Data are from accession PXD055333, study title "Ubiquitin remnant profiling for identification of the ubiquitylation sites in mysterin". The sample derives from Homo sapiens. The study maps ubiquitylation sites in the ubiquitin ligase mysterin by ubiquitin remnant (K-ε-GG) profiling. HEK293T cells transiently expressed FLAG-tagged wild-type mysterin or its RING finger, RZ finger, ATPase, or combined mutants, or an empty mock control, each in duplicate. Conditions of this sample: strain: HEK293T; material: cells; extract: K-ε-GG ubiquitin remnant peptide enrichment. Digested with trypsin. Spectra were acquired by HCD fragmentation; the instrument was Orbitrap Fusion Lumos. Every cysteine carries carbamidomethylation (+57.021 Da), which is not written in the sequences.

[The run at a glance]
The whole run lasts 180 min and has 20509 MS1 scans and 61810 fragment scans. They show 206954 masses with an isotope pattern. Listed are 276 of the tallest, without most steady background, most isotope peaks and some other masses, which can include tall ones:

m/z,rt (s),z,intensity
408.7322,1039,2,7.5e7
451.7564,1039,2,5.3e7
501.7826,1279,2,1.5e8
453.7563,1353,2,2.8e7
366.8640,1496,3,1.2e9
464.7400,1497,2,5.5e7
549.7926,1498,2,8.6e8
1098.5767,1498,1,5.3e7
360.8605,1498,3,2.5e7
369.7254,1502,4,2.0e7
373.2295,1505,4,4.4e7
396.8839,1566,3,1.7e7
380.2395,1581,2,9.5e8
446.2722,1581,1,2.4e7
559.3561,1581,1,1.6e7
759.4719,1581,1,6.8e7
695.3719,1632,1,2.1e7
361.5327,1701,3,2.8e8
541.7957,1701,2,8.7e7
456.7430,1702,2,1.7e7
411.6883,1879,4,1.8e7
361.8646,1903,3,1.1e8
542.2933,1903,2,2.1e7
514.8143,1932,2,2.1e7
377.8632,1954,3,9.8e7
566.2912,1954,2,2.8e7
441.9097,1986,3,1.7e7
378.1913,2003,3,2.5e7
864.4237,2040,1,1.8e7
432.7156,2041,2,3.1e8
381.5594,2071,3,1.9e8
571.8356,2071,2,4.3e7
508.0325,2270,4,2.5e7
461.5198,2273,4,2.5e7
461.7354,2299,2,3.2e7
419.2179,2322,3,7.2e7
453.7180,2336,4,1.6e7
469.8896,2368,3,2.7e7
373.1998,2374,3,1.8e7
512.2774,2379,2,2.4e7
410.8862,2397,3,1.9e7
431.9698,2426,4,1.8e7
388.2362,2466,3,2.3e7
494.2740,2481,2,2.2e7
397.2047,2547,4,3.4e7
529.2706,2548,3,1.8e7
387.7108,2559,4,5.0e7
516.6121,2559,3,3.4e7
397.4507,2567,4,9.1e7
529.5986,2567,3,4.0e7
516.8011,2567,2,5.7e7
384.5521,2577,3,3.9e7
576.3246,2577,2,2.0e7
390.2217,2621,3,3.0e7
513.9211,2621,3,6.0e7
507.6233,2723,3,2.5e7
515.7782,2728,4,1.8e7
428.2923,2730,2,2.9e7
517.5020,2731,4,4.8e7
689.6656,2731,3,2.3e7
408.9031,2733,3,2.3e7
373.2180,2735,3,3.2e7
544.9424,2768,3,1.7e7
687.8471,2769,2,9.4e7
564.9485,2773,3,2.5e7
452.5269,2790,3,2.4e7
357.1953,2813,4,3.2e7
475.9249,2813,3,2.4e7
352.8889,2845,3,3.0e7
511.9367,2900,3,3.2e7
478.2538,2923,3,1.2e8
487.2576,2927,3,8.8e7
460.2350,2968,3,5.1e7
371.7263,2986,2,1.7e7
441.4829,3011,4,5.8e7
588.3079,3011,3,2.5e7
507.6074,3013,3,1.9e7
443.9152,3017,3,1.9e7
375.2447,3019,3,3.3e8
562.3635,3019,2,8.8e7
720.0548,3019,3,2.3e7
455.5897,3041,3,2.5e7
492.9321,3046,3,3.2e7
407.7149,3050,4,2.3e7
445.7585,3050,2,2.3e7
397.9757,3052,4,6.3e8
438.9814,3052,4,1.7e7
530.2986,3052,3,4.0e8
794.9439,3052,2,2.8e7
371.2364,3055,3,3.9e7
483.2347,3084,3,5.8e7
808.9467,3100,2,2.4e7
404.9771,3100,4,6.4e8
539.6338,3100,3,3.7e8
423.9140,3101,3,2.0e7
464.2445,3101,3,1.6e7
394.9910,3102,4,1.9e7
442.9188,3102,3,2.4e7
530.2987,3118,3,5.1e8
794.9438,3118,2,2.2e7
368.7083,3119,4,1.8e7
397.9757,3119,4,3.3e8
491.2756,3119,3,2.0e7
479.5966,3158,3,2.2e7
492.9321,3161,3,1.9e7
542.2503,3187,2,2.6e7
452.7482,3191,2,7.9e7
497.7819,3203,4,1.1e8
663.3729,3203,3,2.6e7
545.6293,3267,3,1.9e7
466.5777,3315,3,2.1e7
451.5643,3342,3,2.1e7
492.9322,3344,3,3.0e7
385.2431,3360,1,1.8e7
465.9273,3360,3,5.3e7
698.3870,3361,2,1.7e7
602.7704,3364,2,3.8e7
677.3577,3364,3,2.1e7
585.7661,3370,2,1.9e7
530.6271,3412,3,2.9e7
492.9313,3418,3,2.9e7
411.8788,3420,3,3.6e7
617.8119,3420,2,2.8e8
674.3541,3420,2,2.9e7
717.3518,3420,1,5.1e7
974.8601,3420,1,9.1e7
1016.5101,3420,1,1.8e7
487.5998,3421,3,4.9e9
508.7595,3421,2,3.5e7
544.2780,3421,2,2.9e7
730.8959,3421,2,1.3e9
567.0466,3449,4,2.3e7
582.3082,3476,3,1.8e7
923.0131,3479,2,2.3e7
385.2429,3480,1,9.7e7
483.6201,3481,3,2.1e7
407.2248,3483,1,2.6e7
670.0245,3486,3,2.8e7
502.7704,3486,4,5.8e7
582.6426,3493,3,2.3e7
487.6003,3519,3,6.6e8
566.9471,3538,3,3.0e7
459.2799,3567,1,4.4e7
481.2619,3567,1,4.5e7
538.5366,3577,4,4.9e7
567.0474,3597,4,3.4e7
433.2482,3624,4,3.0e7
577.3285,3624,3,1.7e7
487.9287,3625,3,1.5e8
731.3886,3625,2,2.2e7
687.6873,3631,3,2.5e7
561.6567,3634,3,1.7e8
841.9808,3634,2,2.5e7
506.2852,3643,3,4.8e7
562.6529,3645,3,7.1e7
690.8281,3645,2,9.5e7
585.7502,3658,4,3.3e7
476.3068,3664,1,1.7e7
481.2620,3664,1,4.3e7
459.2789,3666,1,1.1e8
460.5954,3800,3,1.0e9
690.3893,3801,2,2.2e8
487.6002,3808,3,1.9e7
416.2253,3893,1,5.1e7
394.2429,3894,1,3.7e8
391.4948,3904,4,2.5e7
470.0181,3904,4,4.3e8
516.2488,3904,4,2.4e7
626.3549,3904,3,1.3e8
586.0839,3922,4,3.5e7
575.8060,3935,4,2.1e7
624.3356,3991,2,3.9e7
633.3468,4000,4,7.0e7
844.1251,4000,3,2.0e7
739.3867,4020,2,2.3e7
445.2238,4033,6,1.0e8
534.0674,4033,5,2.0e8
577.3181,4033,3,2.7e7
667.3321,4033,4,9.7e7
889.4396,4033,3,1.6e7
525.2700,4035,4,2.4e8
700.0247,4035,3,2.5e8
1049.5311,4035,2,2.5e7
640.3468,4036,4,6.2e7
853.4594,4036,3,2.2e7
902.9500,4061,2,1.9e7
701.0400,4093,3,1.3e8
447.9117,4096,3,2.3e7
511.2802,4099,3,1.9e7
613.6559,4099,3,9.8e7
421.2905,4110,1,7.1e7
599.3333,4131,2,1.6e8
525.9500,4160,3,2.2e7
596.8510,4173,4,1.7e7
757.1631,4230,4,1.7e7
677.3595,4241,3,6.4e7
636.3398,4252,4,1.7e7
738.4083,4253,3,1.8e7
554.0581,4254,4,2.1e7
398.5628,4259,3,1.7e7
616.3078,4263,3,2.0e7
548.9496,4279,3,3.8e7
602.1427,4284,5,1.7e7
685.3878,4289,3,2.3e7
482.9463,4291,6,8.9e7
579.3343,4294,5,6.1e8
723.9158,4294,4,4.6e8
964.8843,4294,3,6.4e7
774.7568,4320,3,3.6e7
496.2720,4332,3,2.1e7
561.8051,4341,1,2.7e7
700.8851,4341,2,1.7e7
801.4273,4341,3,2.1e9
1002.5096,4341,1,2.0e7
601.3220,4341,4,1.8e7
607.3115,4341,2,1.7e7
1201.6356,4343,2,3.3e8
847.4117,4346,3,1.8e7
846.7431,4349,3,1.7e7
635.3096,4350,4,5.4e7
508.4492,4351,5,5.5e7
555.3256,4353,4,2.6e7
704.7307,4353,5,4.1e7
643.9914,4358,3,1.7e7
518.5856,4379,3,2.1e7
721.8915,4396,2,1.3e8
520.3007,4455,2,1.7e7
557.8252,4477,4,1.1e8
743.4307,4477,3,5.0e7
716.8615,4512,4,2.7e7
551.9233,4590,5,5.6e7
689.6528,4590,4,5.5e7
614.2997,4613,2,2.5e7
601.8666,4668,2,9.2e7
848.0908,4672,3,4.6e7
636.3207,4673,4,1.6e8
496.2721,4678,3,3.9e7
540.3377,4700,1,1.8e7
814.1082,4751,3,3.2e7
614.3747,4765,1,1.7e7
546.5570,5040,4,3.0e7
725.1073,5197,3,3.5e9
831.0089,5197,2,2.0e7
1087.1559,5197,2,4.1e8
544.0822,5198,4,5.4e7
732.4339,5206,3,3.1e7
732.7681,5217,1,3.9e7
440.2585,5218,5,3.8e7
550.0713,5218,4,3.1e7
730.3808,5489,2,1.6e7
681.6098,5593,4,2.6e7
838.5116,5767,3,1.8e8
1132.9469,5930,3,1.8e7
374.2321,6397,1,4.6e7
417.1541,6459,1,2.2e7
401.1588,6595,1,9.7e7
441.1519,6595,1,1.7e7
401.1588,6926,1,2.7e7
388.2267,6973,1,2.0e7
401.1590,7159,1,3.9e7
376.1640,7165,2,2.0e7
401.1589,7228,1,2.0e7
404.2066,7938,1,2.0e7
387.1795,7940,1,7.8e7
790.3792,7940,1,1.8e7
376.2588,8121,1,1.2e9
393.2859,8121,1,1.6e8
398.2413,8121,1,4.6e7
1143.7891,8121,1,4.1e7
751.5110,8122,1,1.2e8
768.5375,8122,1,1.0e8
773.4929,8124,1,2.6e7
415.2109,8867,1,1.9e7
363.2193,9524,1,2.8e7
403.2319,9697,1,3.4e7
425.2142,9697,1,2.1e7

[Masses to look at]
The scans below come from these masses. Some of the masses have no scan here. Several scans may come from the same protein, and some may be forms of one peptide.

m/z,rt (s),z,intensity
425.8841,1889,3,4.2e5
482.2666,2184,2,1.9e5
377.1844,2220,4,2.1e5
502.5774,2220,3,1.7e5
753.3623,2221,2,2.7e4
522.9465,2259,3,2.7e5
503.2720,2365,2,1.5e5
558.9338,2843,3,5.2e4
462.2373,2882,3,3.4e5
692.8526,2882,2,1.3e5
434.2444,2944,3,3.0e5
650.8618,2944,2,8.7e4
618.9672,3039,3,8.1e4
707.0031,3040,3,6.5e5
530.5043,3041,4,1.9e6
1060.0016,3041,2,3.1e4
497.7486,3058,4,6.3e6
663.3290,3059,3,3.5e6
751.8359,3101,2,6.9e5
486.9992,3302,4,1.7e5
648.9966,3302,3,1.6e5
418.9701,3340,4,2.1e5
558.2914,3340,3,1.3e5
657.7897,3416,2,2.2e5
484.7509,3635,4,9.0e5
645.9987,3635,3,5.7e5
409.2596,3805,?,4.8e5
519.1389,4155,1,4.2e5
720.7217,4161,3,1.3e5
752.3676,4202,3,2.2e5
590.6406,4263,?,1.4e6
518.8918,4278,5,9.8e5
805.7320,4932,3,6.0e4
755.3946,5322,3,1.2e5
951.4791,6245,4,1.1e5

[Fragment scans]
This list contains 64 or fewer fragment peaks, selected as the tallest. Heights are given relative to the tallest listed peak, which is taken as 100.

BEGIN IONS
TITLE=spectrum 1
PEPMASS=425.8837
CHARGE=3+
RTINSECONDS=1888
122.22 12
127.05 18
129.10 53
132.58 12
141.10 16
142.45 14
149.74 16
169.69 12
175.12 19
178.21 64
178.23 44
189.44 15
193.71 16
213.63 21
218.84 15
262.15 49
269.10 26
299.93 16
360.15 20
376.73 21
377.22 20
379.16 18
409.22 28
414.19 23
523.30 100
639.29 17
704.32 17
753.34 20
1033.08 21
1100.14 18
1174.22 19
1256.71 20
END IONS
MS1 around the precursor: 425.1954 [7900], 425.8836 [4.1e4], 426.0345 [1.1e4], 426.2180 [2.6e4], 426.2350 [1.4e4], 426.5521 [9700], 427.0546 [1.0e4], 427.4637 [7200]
Candidate sequences:
- HMQK[+114.0429]NPPGPR, probability 99%
Fragment matches: 175.12 (y(1)), 213.63 (y(4) 2+), 262.15 (y(5) 2+), 269.10 (b(2)), 379.16 (b(3)-H2O), 409.22 (y(4)-NH3), 523.30 (y(5)), 639.29 (b(4)), 753.34 (b(5))

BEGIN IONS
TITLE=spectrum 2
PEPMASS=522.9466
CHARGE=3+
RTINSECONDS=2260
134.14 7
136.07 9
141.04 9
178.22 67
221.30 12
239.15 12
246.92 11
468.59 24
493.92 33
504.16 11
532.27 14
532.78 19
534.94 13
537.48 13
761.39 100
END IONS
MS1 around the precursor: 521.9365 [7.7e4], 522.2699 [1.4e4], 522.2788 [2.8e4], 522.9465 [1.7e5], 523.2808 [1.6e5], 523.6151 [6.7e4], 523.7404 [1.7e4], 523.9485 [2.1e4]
Candidate sequences: none found

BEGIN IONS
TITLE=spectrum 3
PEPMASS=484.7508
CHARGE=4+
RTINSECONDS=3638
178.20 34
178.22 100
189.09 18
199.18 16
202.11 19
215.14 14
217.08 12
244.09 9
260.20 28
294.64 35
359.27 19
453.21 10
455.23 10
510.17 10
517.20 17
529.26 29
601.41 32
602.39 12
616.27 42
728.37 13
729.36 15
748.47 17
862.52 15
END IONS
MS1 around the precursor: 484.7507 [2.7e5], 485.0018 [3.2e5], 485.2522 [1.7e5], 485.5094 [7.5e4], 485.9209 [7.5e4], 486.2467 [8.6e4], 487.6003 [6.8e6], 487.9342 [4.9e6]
Candidate sequences:
- YSHEVLSEENFK[+114.0429]VLK, probability 99%
Fragment matches: 260.20 (y(2)), 359.27 (y(3)), 517.20 (b(4)), 601.41 (y(4)), 616.27 (b(5)), 729.36 (b(6)), 748.47 (y(5)), 862.52 (y(6))

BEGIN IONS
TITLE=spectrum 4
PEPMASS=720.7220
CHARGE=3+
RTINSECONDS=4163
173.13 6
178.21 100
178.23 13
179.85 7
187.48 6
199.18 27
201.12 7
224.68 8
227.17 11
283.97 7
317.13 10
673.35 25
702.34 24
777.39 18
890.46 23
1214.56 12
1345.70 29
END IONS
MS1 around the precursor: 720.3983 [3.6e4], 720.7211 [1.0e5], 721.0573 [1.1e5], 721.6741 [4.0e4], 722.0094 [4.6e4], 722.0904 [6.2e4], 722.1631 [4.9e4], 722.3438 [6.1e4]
Candidate sequences:
- VTTSLEALPTGTVLTDK[+114.0429]SGR, probability 60%
Fragment matches: 173.13 (a(2)), 201.12 (b(2)), 673.35 (y(12) 2+), 777.39 (y(6)), 890.46 (y(7)), 1345.70 (y(12))

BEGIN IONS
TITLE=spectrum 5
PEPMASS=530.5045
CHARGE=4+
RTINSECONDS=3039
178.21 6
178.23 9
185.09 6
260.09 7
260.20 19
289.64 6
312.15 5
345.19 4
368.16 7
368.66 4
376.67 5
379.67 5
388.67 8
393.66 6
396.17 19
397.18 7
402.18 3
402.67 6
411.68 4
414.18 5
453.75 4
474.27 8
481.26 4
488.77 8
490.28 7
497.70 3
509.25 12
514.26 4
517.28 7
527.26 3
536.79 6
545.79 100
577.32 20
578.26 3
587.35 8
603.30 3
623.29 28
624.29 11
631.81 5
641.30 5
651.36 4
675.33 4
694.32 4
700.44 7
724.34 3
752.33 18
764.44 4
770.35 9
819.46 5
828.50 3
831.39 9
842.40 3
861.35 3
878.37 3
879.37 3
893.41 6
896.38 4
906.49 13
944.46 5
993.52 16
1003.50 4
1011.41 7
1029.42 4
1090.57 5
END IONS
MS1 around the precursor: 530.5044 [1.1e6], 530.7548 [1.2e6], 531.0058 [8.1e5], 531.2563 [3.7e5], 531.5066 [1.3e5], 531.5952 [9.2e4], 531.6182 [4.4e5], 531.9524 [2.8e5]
Candidate sequences:
- EFHLNESGDPSSK[+114.0429]STEIK, probability 99%
Fragment matches: 185.09 (PS internal), 260.09 (SGD internal), 260.20 (y(2)), 312.15 (b(5)-H2O 2+), 376.67 (b(6)-H2O 2+), 396.17 (b(3)-H2O), 414.18 (b(3)), 453.75 (y(7) 2+), 490.28 (y(4)), 509.25 (b(4)-H2O), 514.26 (PSSK[+114.0429] internal), 527.26 (b(4)), 536.79 (y(9)-H2O 2+), 545.79 (y(9) 2+), 577.32 (y(5)), 603.30 (y(10) 2+), 623.29 (b(5)-H2O), 631.81 (y(11) 2+), 641.30 (b(5)), 675.33 (y(12) 2+), 752.33 (b(6)-H2O), 770.35 (b(6)), 819.46 (y(6)), 896.38 (b(8)-H2O), 906.49 (y(7)), 993.52 (y(8)), 1011.41 (b(9)-H2O), 1029.42 (b(9)), 1090.57 (y(9))

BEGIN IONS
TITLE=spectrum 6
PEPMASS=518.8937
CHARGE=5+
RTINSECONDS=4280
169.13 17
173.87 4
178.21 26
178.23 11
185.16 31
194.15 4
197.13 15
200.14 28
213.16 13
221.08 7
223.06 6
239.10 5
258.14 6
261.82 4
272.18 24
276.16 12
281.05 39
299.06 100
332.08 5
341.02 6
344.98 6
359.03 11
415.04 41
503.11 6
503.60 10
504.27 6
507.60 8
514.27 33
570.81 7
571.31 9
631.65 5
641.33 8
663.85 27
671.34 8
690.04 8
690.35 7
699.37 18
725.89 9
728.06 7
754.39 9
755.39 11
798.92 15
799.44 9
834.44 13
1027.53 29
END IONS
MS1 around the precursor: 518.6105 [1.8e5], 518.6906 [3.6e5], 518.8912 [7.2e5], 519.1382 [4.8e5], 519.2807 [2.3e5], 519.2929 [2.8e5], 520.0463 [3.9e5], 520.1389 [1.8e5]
Candidate sequences:
- LVPVLSAK[+114.0429]AAQASDLEKIHLDEK isolated at M+1, probability 90%
Fragment matches: 185.16 (a(2)), 213.16 (b(2)), 258.14 (y(2)-H2O), 276.16 (y(2)), 504.27 (y(4)), 641.33 (y(5)), 663.85 (y(11) 2+), 690.04 (y(18) 3+), 690.35 (y(12)-H2O 2+), 699.37 (y(12) 2+), 754.39 (y(13)-H2O 2+), 798.92 (y(14) 2+), 834.44 (y(15) 2+)

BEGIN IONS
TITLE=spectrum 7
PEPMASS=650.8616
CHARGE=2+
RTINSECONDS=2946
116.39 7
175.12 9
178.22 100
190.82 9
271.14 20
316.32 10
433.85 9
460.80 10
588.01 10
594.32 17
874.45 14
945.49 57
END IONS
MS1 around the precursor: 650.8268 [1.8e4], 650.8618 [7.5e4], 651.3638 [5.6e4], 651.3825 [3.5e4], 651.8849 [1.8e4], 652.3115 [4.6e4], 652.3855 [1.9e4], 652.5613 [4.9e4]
Candidate sequences:
- LK[+114.0429]AACNLLQR, probability 90%
Fragment matches: 175.12 (y(1)), 594.32 (y(9) 2+), 874.45 (y(7)), 945.49 (y(8))

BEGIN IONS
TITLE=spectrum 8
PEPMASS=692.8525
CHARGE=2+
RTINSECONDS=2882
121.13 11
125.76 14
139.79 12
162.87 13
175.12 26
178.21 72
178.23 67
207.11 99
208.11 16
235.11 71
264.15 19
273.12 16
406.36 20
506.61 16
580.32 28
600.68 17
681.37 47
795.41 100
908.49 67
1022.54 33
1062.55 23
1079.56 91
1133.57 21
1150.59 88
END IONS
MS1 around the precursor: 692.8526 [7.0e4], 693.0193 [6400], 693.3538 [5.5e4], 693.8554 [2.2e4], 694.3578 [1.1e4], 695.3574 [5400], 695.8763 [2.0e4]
Candidate sequences:
- SFAGNLNTYK[+114.0429]R, probability 99%
Fragment matches: 175.12 (y(1)), 207.11 (a(2)), 208.11 (a(2) 13C), 235.11 (b(2)), 580.32 (y(3)), 681.37 (y(4)), 795.41 (y(5)), 908.49 (y(6)), 1022.54 (y(7)), 1079.56 (y(8)), 1133.57 (y(9)-NH3), 1150.59 (y(9))

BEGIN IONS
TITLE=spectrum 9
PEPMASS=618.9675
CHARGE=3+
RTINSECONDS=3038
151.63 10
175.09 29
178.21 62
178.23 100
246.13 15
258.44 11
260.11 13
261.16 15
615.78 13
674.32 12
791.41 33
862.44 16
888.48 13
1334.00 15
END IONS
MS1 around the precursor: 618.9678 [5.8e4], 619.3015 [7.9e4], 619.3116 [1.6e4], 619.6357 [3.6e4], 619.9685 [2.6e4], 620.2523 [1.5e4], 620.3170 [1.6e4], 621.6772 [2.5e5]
Candidate sequences:
- MAGAMSTTAK[+114.0429]TMQAVNK, probability 90%
Fragment matches: 175.09 (a(2)), 260.11 (b(3)), 261.16 (y(2)), 791.41 (y(7)), 862.44 (y(16) 2+)

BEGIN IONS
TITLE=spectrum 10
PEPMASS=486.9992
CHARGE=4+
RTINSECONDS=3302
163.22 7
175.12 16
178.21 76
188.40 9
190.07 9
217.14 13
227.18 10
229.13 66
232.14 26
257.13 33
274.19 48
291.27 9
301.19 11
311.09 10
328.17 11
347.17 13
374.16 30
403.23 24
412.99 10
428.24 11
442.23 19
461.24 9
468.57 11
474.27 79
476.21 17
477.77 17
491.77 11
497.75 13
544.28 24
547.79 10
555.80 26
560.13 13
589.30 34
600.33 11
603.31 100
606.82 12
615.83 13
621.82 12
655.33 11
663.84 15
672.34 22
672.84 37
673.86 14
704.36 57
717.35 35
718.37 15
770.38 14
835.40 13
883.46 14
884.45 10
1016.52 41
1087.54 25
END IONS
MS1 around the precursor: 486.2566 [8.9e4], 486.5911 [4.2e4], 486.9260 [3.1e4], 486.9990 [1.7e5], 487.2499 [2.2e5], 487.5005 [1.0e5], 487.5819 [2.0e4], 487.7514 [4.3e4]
Candidate sequences:
- GCRPGK[+114.0429]IVQMTEAEVR, probability 99%
Fragment matches: 175.12 (y(1)), 190.07 (a(2)), 274.19 (y(2)), 374.16 (b(3)), 403.23 (y(3)), 442.23 (b(7) 2+), 474.27 (y(4)), 491.77 (b(8) 2+), 555.80 (b(9) 2+), 603.31 (y(5)), 704.36 (y(6)), 770.38 (b(6)), 835.40 (y(7)), 883.46 (b(7))

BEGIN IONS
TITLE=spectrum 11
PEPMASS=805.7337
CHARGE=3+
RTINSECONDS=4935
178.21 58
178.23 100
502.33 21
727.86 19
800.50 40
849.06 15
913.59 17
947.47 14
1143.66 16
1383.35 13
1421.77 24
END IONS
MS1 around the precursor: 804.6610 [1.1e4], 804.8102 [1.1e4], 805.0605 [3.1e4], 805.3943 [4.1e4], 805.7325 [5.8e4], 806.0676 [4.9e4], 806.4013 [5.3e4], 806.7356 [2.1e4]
Candidate sequences:
- GSCGLEYNLDYTELGLQK[+114.0429]LK, probability 85%
Fragment matches: 800.50 (y(6)), 913.59 (y(7)), 1421.77 (y(11))

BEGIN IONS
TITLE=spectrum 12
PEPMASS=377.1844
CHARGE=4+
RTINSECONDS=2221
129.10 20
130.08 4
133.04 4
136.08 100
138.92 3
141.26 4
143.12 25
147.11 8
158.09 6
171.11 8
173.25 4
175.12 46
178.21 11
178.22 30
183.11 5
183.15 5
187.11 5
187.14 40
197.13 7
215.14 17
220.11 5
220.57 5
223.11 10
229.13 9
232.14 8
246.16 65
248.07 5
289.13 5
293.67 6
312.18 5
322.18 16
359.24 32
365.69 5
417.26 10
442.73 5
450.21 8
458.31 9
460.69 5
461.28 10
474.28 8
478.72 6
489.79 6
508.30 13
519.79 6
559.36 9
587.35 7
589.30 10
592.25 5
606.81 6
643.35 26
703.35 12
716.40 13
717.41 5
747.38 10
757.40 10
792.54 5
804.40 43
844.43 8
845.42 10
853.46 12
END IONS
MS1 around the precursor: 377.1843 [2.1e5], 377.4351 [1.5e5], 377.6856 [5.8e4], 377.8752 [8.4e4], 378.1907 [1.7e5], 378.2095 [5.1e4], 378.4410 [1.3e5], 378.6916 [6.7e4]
Candidate sequences:
- YSCK[+114.0429]HEEVIAR, probability 99%
Fragment matches: 133.04 (Imm-C(cam)), 136.08 (Imm-Y), 158.09 (y(1)-NH3), 175.12 (y(1)), 223.11 (a(2)), 229.13 (y(2)-NH3), 246.16 (y(2)), 359.24 (y(3)), 458.31 (y(4)), 587.35 (y(5)), 716.40 (y(6)), 853.46 (y(7))

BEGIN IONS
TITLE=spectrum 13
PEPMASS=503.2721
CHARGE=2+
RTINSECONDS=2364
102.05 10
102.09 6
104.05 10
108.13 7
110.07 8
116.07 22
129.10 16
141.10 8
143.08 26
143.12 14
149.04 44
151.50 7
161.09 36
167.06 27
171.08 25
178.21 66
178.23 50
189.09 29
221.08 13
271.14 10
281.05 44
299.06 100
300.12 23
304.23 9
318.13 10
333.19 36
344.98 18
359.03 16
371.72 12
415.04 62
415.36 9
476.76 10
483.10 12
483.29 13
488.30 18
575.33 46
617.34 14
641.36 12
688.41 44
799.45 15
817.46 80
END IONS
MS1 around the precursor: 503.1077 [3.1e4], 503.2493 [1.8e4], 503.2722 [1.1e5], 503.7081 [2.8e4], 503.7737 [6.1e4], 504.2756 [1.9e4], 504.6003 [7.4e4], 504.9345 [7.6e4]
Candidate sequences:
- STEIK[+114.0429]WK, probability 98%
Fragment matches: 102.05 (Imm-E), 129.10 (y(1)-H2O), 161.09 (a(2)), 171.08 (b(2)-H2O), 189.09 (b(2)), 300.12 (b(3)-H2O), 318.13 (b(3)), 333.19 (y(2)), 575.33 (y(3)), 688.41 (y(4)), 799.45 (y(5)-H2O), 817.46 (y(5))

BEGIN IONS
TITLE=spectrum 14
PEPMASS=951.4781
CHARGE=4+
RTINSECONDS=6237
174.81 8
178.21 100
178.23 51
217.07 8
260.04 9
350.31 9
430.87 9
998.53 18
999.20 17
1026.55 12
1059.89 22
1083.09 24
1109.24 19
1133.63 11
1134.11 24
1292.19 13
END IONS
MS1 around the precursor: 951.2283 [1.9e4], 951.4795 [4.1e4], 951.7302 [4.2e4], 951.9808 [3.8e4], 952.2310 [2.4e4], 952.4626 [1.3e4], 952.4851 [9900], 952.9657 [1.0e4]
Candidate sequences: none found

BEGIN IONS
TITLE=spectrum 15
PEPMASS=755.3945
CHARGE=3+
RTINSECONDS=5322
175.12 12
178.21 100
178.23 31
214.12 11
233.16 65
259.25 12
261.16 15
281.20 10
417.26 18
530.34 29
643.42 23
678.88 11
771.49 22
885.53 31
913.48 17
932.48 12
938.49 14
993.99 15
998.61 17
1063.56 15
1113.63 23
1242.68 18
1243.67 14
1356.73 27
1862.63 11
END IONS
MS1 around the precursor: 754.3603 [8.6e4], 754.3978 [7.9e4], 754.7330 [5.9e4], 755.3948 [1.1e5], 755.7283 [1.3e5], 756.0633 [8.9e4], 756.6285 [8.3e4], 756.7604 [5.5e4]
Candidate sequences:
- FLQGDSFLNEDLNQLIK[+114.0429]R, probability 99%
Fragment matches: 175.12 (y(1)), 233.16 (a(2)), 261.16 (b(2)), 417.26 (y(2)), 530.34 (y(3)), 643.42 (y(4)), 771.49 (y(5)), 885.53 (y(6)), 938.49 (y(15) 2+), 993.99 (y(16)-NH3 2+), 998.61 (y(7)), 1113.63 (y(8)), 1242.68 (y(9)), 1356.73 (y(10))

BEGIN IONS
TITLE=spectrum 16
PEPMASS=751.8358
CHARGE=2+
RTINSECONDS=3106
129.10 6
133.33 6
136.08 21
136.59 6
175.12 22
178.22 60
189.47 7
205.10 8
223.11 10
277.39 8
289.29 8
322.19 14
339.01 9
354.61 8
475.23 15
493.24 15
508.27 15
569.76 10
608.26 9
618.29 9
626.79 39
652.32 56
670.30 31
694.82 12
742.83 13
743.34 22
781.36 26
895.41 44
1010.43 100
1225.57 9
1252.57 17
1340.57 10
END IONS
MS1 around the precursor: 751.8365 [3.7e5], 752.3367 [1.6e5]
Candidate sequences:
- YSK[+114.0429]DNEGSWFR, probability 99%
Fragment matches: 136.08 (Imm-Y), 175.12 (y(1)), 223.11 (a(2)), 322.19 (y(2)), 475.23 (b(3)-H2O), 493.24 (b(3)), 508.27 (y(3)), 608.26 (b(4)), 626.79 (y(9) 2+), 652.32 (y(5)), 670.30 (y(10) 2+), 742.83 (precursor-H2O 2+), 781.36 (y(6)), 895.41 (y(7)), 1010.43 (y(8)), 1252.57 (y(9))

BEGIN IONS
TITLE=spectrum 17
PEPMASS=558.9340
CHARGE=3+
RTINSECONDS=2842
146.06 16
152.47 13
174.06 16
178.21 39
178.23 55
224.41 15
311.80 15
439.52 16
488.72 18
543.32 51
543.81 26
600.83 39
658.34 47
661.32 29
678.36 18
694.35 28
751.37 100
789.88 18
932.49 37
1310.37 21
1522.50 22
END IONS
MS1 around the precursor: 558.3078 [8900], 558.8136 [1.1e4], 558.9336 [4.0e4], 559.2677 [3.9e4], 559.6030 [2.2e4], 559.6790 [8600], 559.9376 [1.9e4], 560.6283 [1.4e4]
Candidate sequences:
- [+42.0106]-MDADDSRAPK[+114.0429]GSLR, probability 90%
Fragment matches: 146.06 (a(1)), 174.06 (b(1)), 543.32 (y(9) 2+), 600.83 (y(10) 2+), 658.34 (y(11) 2+), 751.37 (y(13) 2+)

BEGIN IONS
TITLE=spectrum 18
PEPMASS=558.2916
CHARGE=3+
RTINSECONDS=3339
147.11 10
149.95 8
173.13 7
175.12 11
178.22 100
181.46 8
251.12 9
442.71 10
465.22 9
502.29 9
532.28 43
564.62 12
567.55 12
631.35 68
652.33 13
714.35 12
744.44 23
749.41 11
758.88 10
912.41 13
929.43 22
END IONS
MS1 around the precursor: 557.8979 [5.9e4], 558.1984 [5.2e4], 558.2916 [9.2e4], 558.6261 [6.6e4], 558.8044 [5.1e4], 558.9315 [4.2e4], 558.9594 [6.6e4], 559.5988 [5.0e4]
Candidate sequences:
- QLHLCYNIVK[+114.0429]DR, probability 90%
Fragment matches: 175.12 (y(1)), 465.22 (b(7) 2+), 532.28 (y(3)), 631.35 (y(4)), 652.33 (b(5)), 744.44 (y(5)), 912.41 (b(7)-NH3), 929.43 (b(7))

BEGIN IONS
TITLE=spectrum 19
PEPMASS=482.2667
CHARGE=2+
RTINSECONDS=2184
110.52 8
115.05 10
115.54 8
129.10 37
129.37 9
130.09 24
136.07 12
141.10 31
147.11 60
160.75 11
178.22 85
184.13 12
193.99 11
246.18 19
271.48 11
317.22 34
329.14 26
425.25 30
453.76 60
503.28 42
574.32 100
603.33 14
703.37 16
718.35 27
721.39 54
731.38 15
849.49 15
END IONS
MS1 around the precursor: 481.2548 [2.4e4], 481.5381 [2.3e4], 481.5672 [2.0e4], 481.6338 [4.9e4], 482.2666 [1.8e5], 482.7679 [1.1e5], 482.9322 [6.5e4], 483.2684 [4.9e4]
Candidate sequences:
- K[+114.0429]FAADAVK, probability 99%
Fragment matches: 129.10 (y(1)-H2O), 130.09 (y(1)-NH3), 147.11 (y(1)), 246.18 (y(2)), 317.22 (y(3)), 329.14 (AADA internal), 503.28 (y(5)), 574.32 (y(6)), 703.37 (y(7)-H2O), 718.35 (b(6)), 721.39 (y(7))

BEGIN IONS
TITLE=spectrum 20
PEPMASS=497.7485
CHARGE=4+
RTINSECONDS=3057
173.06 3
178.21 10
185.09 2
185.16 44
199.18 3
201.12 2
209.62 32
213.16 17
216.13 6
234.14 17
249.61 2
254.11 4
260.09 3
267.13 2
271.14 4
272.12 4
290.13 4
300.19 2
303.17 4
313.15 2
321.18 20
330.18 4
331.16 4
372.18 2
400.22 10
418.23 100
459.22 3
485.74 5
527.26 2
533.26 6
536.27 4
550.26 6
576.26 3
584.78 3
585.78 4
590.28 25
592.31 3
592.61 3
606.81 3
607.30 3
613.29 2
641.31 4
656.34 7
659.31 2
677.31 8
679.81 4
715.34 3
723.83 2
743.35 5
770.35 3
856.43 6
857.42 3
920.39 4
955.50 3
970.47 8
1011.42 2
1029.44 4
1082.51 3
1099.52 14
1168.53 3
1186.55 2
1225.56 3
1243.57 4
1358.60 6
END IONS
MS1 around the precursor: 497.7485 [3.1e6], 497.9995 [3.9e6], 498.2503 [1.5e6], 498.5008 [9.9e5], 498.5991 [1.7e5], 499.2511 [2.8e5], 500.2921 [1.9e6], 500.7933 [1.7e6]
Candidate sequences:
- VLSK[+114.0429]EFHLNESGDPSSK, probability 99%
Fragment matches: 173.06 (GD internal), 185.09 (PS internal), 185.16 (a(2)), 201.12 (LS internal), 209.62 (y(4) 2+), 213.16 (b(2)), 216.13 (y(2)-H2O), 234.14 (y(2)), 254.11 (PSS-H2O internal), 260.09 (SGD internal), 267.13 (y(5) 2+), 272.12 (PSS internal), 300.19 (b(3)), 303.17 (y(3)-H2O), 321.18 (y(3)), 330.18 (SK[+114.0429] internal), 400.22 (y(4)-H2O), 418.23 (y(4)), 459.22 (SK[+114.0429]E internal), 527.26 (EFHL internal), 533.26 (y(5)), 585.78 (y(11) 2+), 590.28 (y(6)), 592.61 (y(15) 3+), 656.34 (b(10) 2+), 659.31 (y(12) 2+), 677.31 (y(7)), 723.83 (y(13) 2+), 920.39 (y(9)), 955.50 (b(7))

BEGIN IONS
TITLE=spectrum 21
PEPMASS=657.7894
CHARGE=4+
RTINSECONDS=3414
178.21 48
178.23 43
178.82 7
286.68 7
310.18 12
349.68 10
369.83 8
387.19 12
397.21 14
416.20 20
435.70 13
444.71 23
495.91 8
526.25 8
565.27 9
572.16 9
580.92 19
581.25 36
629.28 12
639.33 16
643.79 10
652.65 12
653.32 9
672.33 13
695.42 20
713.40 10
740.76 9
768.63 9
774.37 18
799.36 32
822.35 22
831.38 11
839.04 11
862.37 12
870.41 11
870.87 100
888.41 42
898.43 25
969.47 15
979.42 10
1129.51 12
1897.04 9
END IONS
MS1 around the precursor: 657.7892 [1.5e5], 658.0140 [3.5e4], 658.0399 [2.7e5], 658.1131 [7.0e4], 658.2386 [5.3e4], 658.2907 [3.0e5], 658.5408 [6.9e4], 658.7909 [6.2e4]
Candidate sequences:
- KGDK[+114.0429]ETDPDFDHCAVCIESYK, probability 85%
- K[+114.0429]GDKETDPDFDHCAVCIESYK, probability 15%
The doubt is over which residue is modified.
Fragment matches, assuming the first: 310.18 (y(2)), 387.19 (b(6) 2+), 397.21 (y(3)), 435.70 (b(7)-H2O 2+), 444.71 (b(7) 2+), 526.25 (y(4)), 580.92 (y(14) 3+), 581.25 (y(14) 3+ 13C), 639.33 (y(5)), 672.33 (b(5)), 799.36 (y(6)), 822.35 (y(13) 2+), 862.37 (y(14)-NH3 2+), 870.41 (b(7)-H2O), 870.87 (y(14) 2+), 888.41 (b(7)), 898.43 (y(7)), 969.47 (y(8)), 1129.51 (y(9))

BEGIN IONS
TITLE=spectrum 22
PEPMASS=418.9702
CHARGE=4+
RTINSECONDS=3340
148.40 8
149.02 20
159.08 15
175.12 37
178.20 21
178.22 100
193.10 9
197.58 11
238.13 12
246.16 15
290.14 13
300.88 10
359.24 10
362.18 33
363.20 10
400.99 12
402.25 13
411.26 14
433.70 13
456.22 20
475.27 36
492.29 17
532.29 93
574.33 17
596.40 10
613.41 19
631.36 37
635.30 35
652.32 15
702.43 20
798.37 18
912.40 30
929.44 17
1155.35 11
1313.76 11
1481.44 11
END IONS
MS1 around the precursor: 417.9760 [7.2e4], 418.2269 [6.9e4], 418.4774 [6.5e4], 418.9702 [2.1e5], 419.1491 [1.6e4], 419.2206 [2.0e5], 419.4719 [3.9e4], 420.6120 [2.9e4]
The same neutral mass as scan 18, in a different charge state and at about the same time. The peaks in common include scan 18's b(5), b(7), y(1), y(3) and y(4).
Candidate sequences:
- QLHLCYNIVK[+114.0429]DR, probability 99%
Fragment matches: 175.12 (y(1)), 290.14 (y(2)), 362.18 (b(3)-NH3), 456.22 (b(7)-H2O 2+), 475.27 (b(4)-NH3), 492.29 (b(4)), 532.29 (y(3)), 631.36 (y(4)), 635.30 (b(5)-NH3), 652.32 (b(5)), 798.37 (b(6)-NH3), 912.40 (b(7)-NH3), 929.44 (b(7))

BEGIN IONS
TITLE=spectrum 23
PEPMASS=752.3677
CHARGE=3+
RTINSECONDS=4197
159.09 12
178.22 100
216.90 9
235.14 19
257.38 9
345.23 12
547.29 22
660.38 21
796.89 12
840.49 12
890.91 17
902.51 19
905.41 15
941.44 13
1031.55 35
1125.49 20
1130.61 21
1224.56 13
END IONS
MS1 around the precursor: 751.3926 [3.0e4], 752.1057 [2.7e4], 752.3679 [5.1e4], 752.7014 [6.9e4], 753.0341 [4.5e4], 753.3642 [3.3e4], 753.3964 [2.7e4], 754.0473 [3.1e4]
Candidate sequences:
- WLHNEDQMAVEK[+114.0429]LSDGIR, probability 90%
Fragment matches: 159.09 (Imm-W), 345.23 (y(3)), 547.29 (y(5)), 660.38 (y(6)), 902.51 (y(7)), 905.41 (b(7)-H2O), 1031.55 (y(8)), 1125.49 (b(9)), 1130.61 (y(9)), 1224.56 (b(10))

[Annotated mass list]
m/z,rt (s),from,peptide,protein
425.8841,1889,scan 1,HMQK[+114.0429]NPPGPR,ZC3HAV1
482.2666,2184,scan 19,K[+114.0429]FAADAVK,TALDO1
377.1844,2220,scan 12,YSCK[+114.0429]HEEVIAR,NGLY1
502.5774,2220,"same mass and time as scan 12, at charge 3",YSCK[+114.0429]HEEVIAR,NGLY1
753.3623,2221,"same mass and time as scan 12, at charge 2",YSCK[+114.0429]HEEVIAR,NGLY1
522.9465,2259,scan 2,unknown,-
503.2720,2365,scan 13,STEIK[+114.0429]WK,SET
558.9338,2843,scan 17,[+42.0106]-MDADDSRAPK[+114.0429]GSLR,PFKP
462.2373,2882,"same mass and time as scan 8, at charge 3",SFAGNLNTYK[+114.0429]R,PFKP
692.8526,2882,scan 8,SFAGNLNTYK[+114.0429]R,PFKP
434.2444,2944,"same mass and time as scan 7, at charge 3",LK[+114.0429]AACNLLQR,PFKP
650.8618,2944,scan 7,LK[+114.0429]AACNLLQR,PFKP
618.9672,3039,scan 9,MAGAMSTTAK[+114.0429]TMQAVNK,CHMP2B
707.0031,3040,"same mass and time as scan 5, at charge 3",EFHLNESGDPSSK[+114.0429]STEIK,SET
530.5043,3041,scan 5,EFHLNESGDPSSK[+114.0429]STEIK,SET
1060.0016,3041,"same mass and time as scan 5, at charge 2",EFHLNESGDPSSK[+114.0429]STEIK,SET
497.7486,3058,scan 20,VLSK[+114.0429]EFHLNESGDPSSK,SET
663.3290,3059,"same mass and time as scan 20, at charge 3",VLSK[+114.0429]EFHLNESGDPSSK,SET
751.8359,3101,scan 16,YSK[+114.0429]DNEGSWFR,NIPSNAP1
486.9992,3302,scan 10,GCRPGK[+114.0429]IVQMTEAEVR,PPP1CB
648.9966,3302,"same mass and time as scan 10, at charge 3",GCRPGK[+114.0429]IVQMTEAEVR,PPP1CB
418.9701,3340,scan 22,QLHLCYNIVK[+114.0429]DR,NGLY1
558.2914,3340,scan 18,QLHLCYNIVK[+114.0429]DR,NGLY1
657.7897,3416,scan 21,KGDK[+114.0429]ETDPDFDHCAVCIESYK (site uncertain),RNF130
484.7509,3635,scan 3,YSHEVLSEENFK[+114.0429]VLK,ZC3HAV1
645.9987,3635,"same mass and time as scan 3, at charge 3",YSHEVLSEENFK[+114.0429]VLK,ZC3HAV1
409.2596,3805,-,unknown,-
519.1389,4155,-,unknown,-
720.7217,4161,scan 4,VTTSLEALPTGTVLTDK[+114.0429]SGR (uncertain),"VRK3, if the peptide is right"
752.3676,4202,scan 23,WLHNEDQMAVEK[+114.0429]LSDGIR,TALDO1
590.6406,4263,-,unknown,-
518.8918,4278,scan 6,LVPVLSAK[+114.0429]AAQASDLEKIHLDEK isolated at M+1,TALDO1
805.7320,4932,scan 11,GSCGLEYNLDYTELGLQK[+114.0429]LK,SARAF
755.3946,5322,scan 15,FLQGDSFLNEDLNQLIK[+114.0429]R,NOC3L
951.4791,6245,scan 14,unknown,-

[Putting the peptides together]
- Scans 1 and 3: 2 peptides of Zinc finger CCCH-type antiviral protein 1 (ZC3HAV1, Q7Z2W4). These scans cover residues 108-122 and 223-232 of its 902 residues.
- Scans 5, 13 and 20: 3 peptides of Protein SET (SET, Q01105). These scans cover residues 151-174 of its 290 residues.
- Scans 6, 19 and 23: 3 peptides of Transaldolase (TALDO1, P37837). These scans cover residues 270-292 and 296-321 of its 337 residues.
- Scans 7, 8 and 17: 3 peptides of ATP-dependent 6-phosphofructokinase, platelet type (PFKP, Q01813). These scans cover residues 1-14, 108-117 and 386-396 of its 784 residues.
- Scans 12, 18 and 22: 2 peptides of Peptide-N(4)-(N-acetyl-beta-glucosaminyl)asparagine amidase (NGLY1, Q96IV0). These scans cover residues 391-401 and 492-503 of its 654 residues.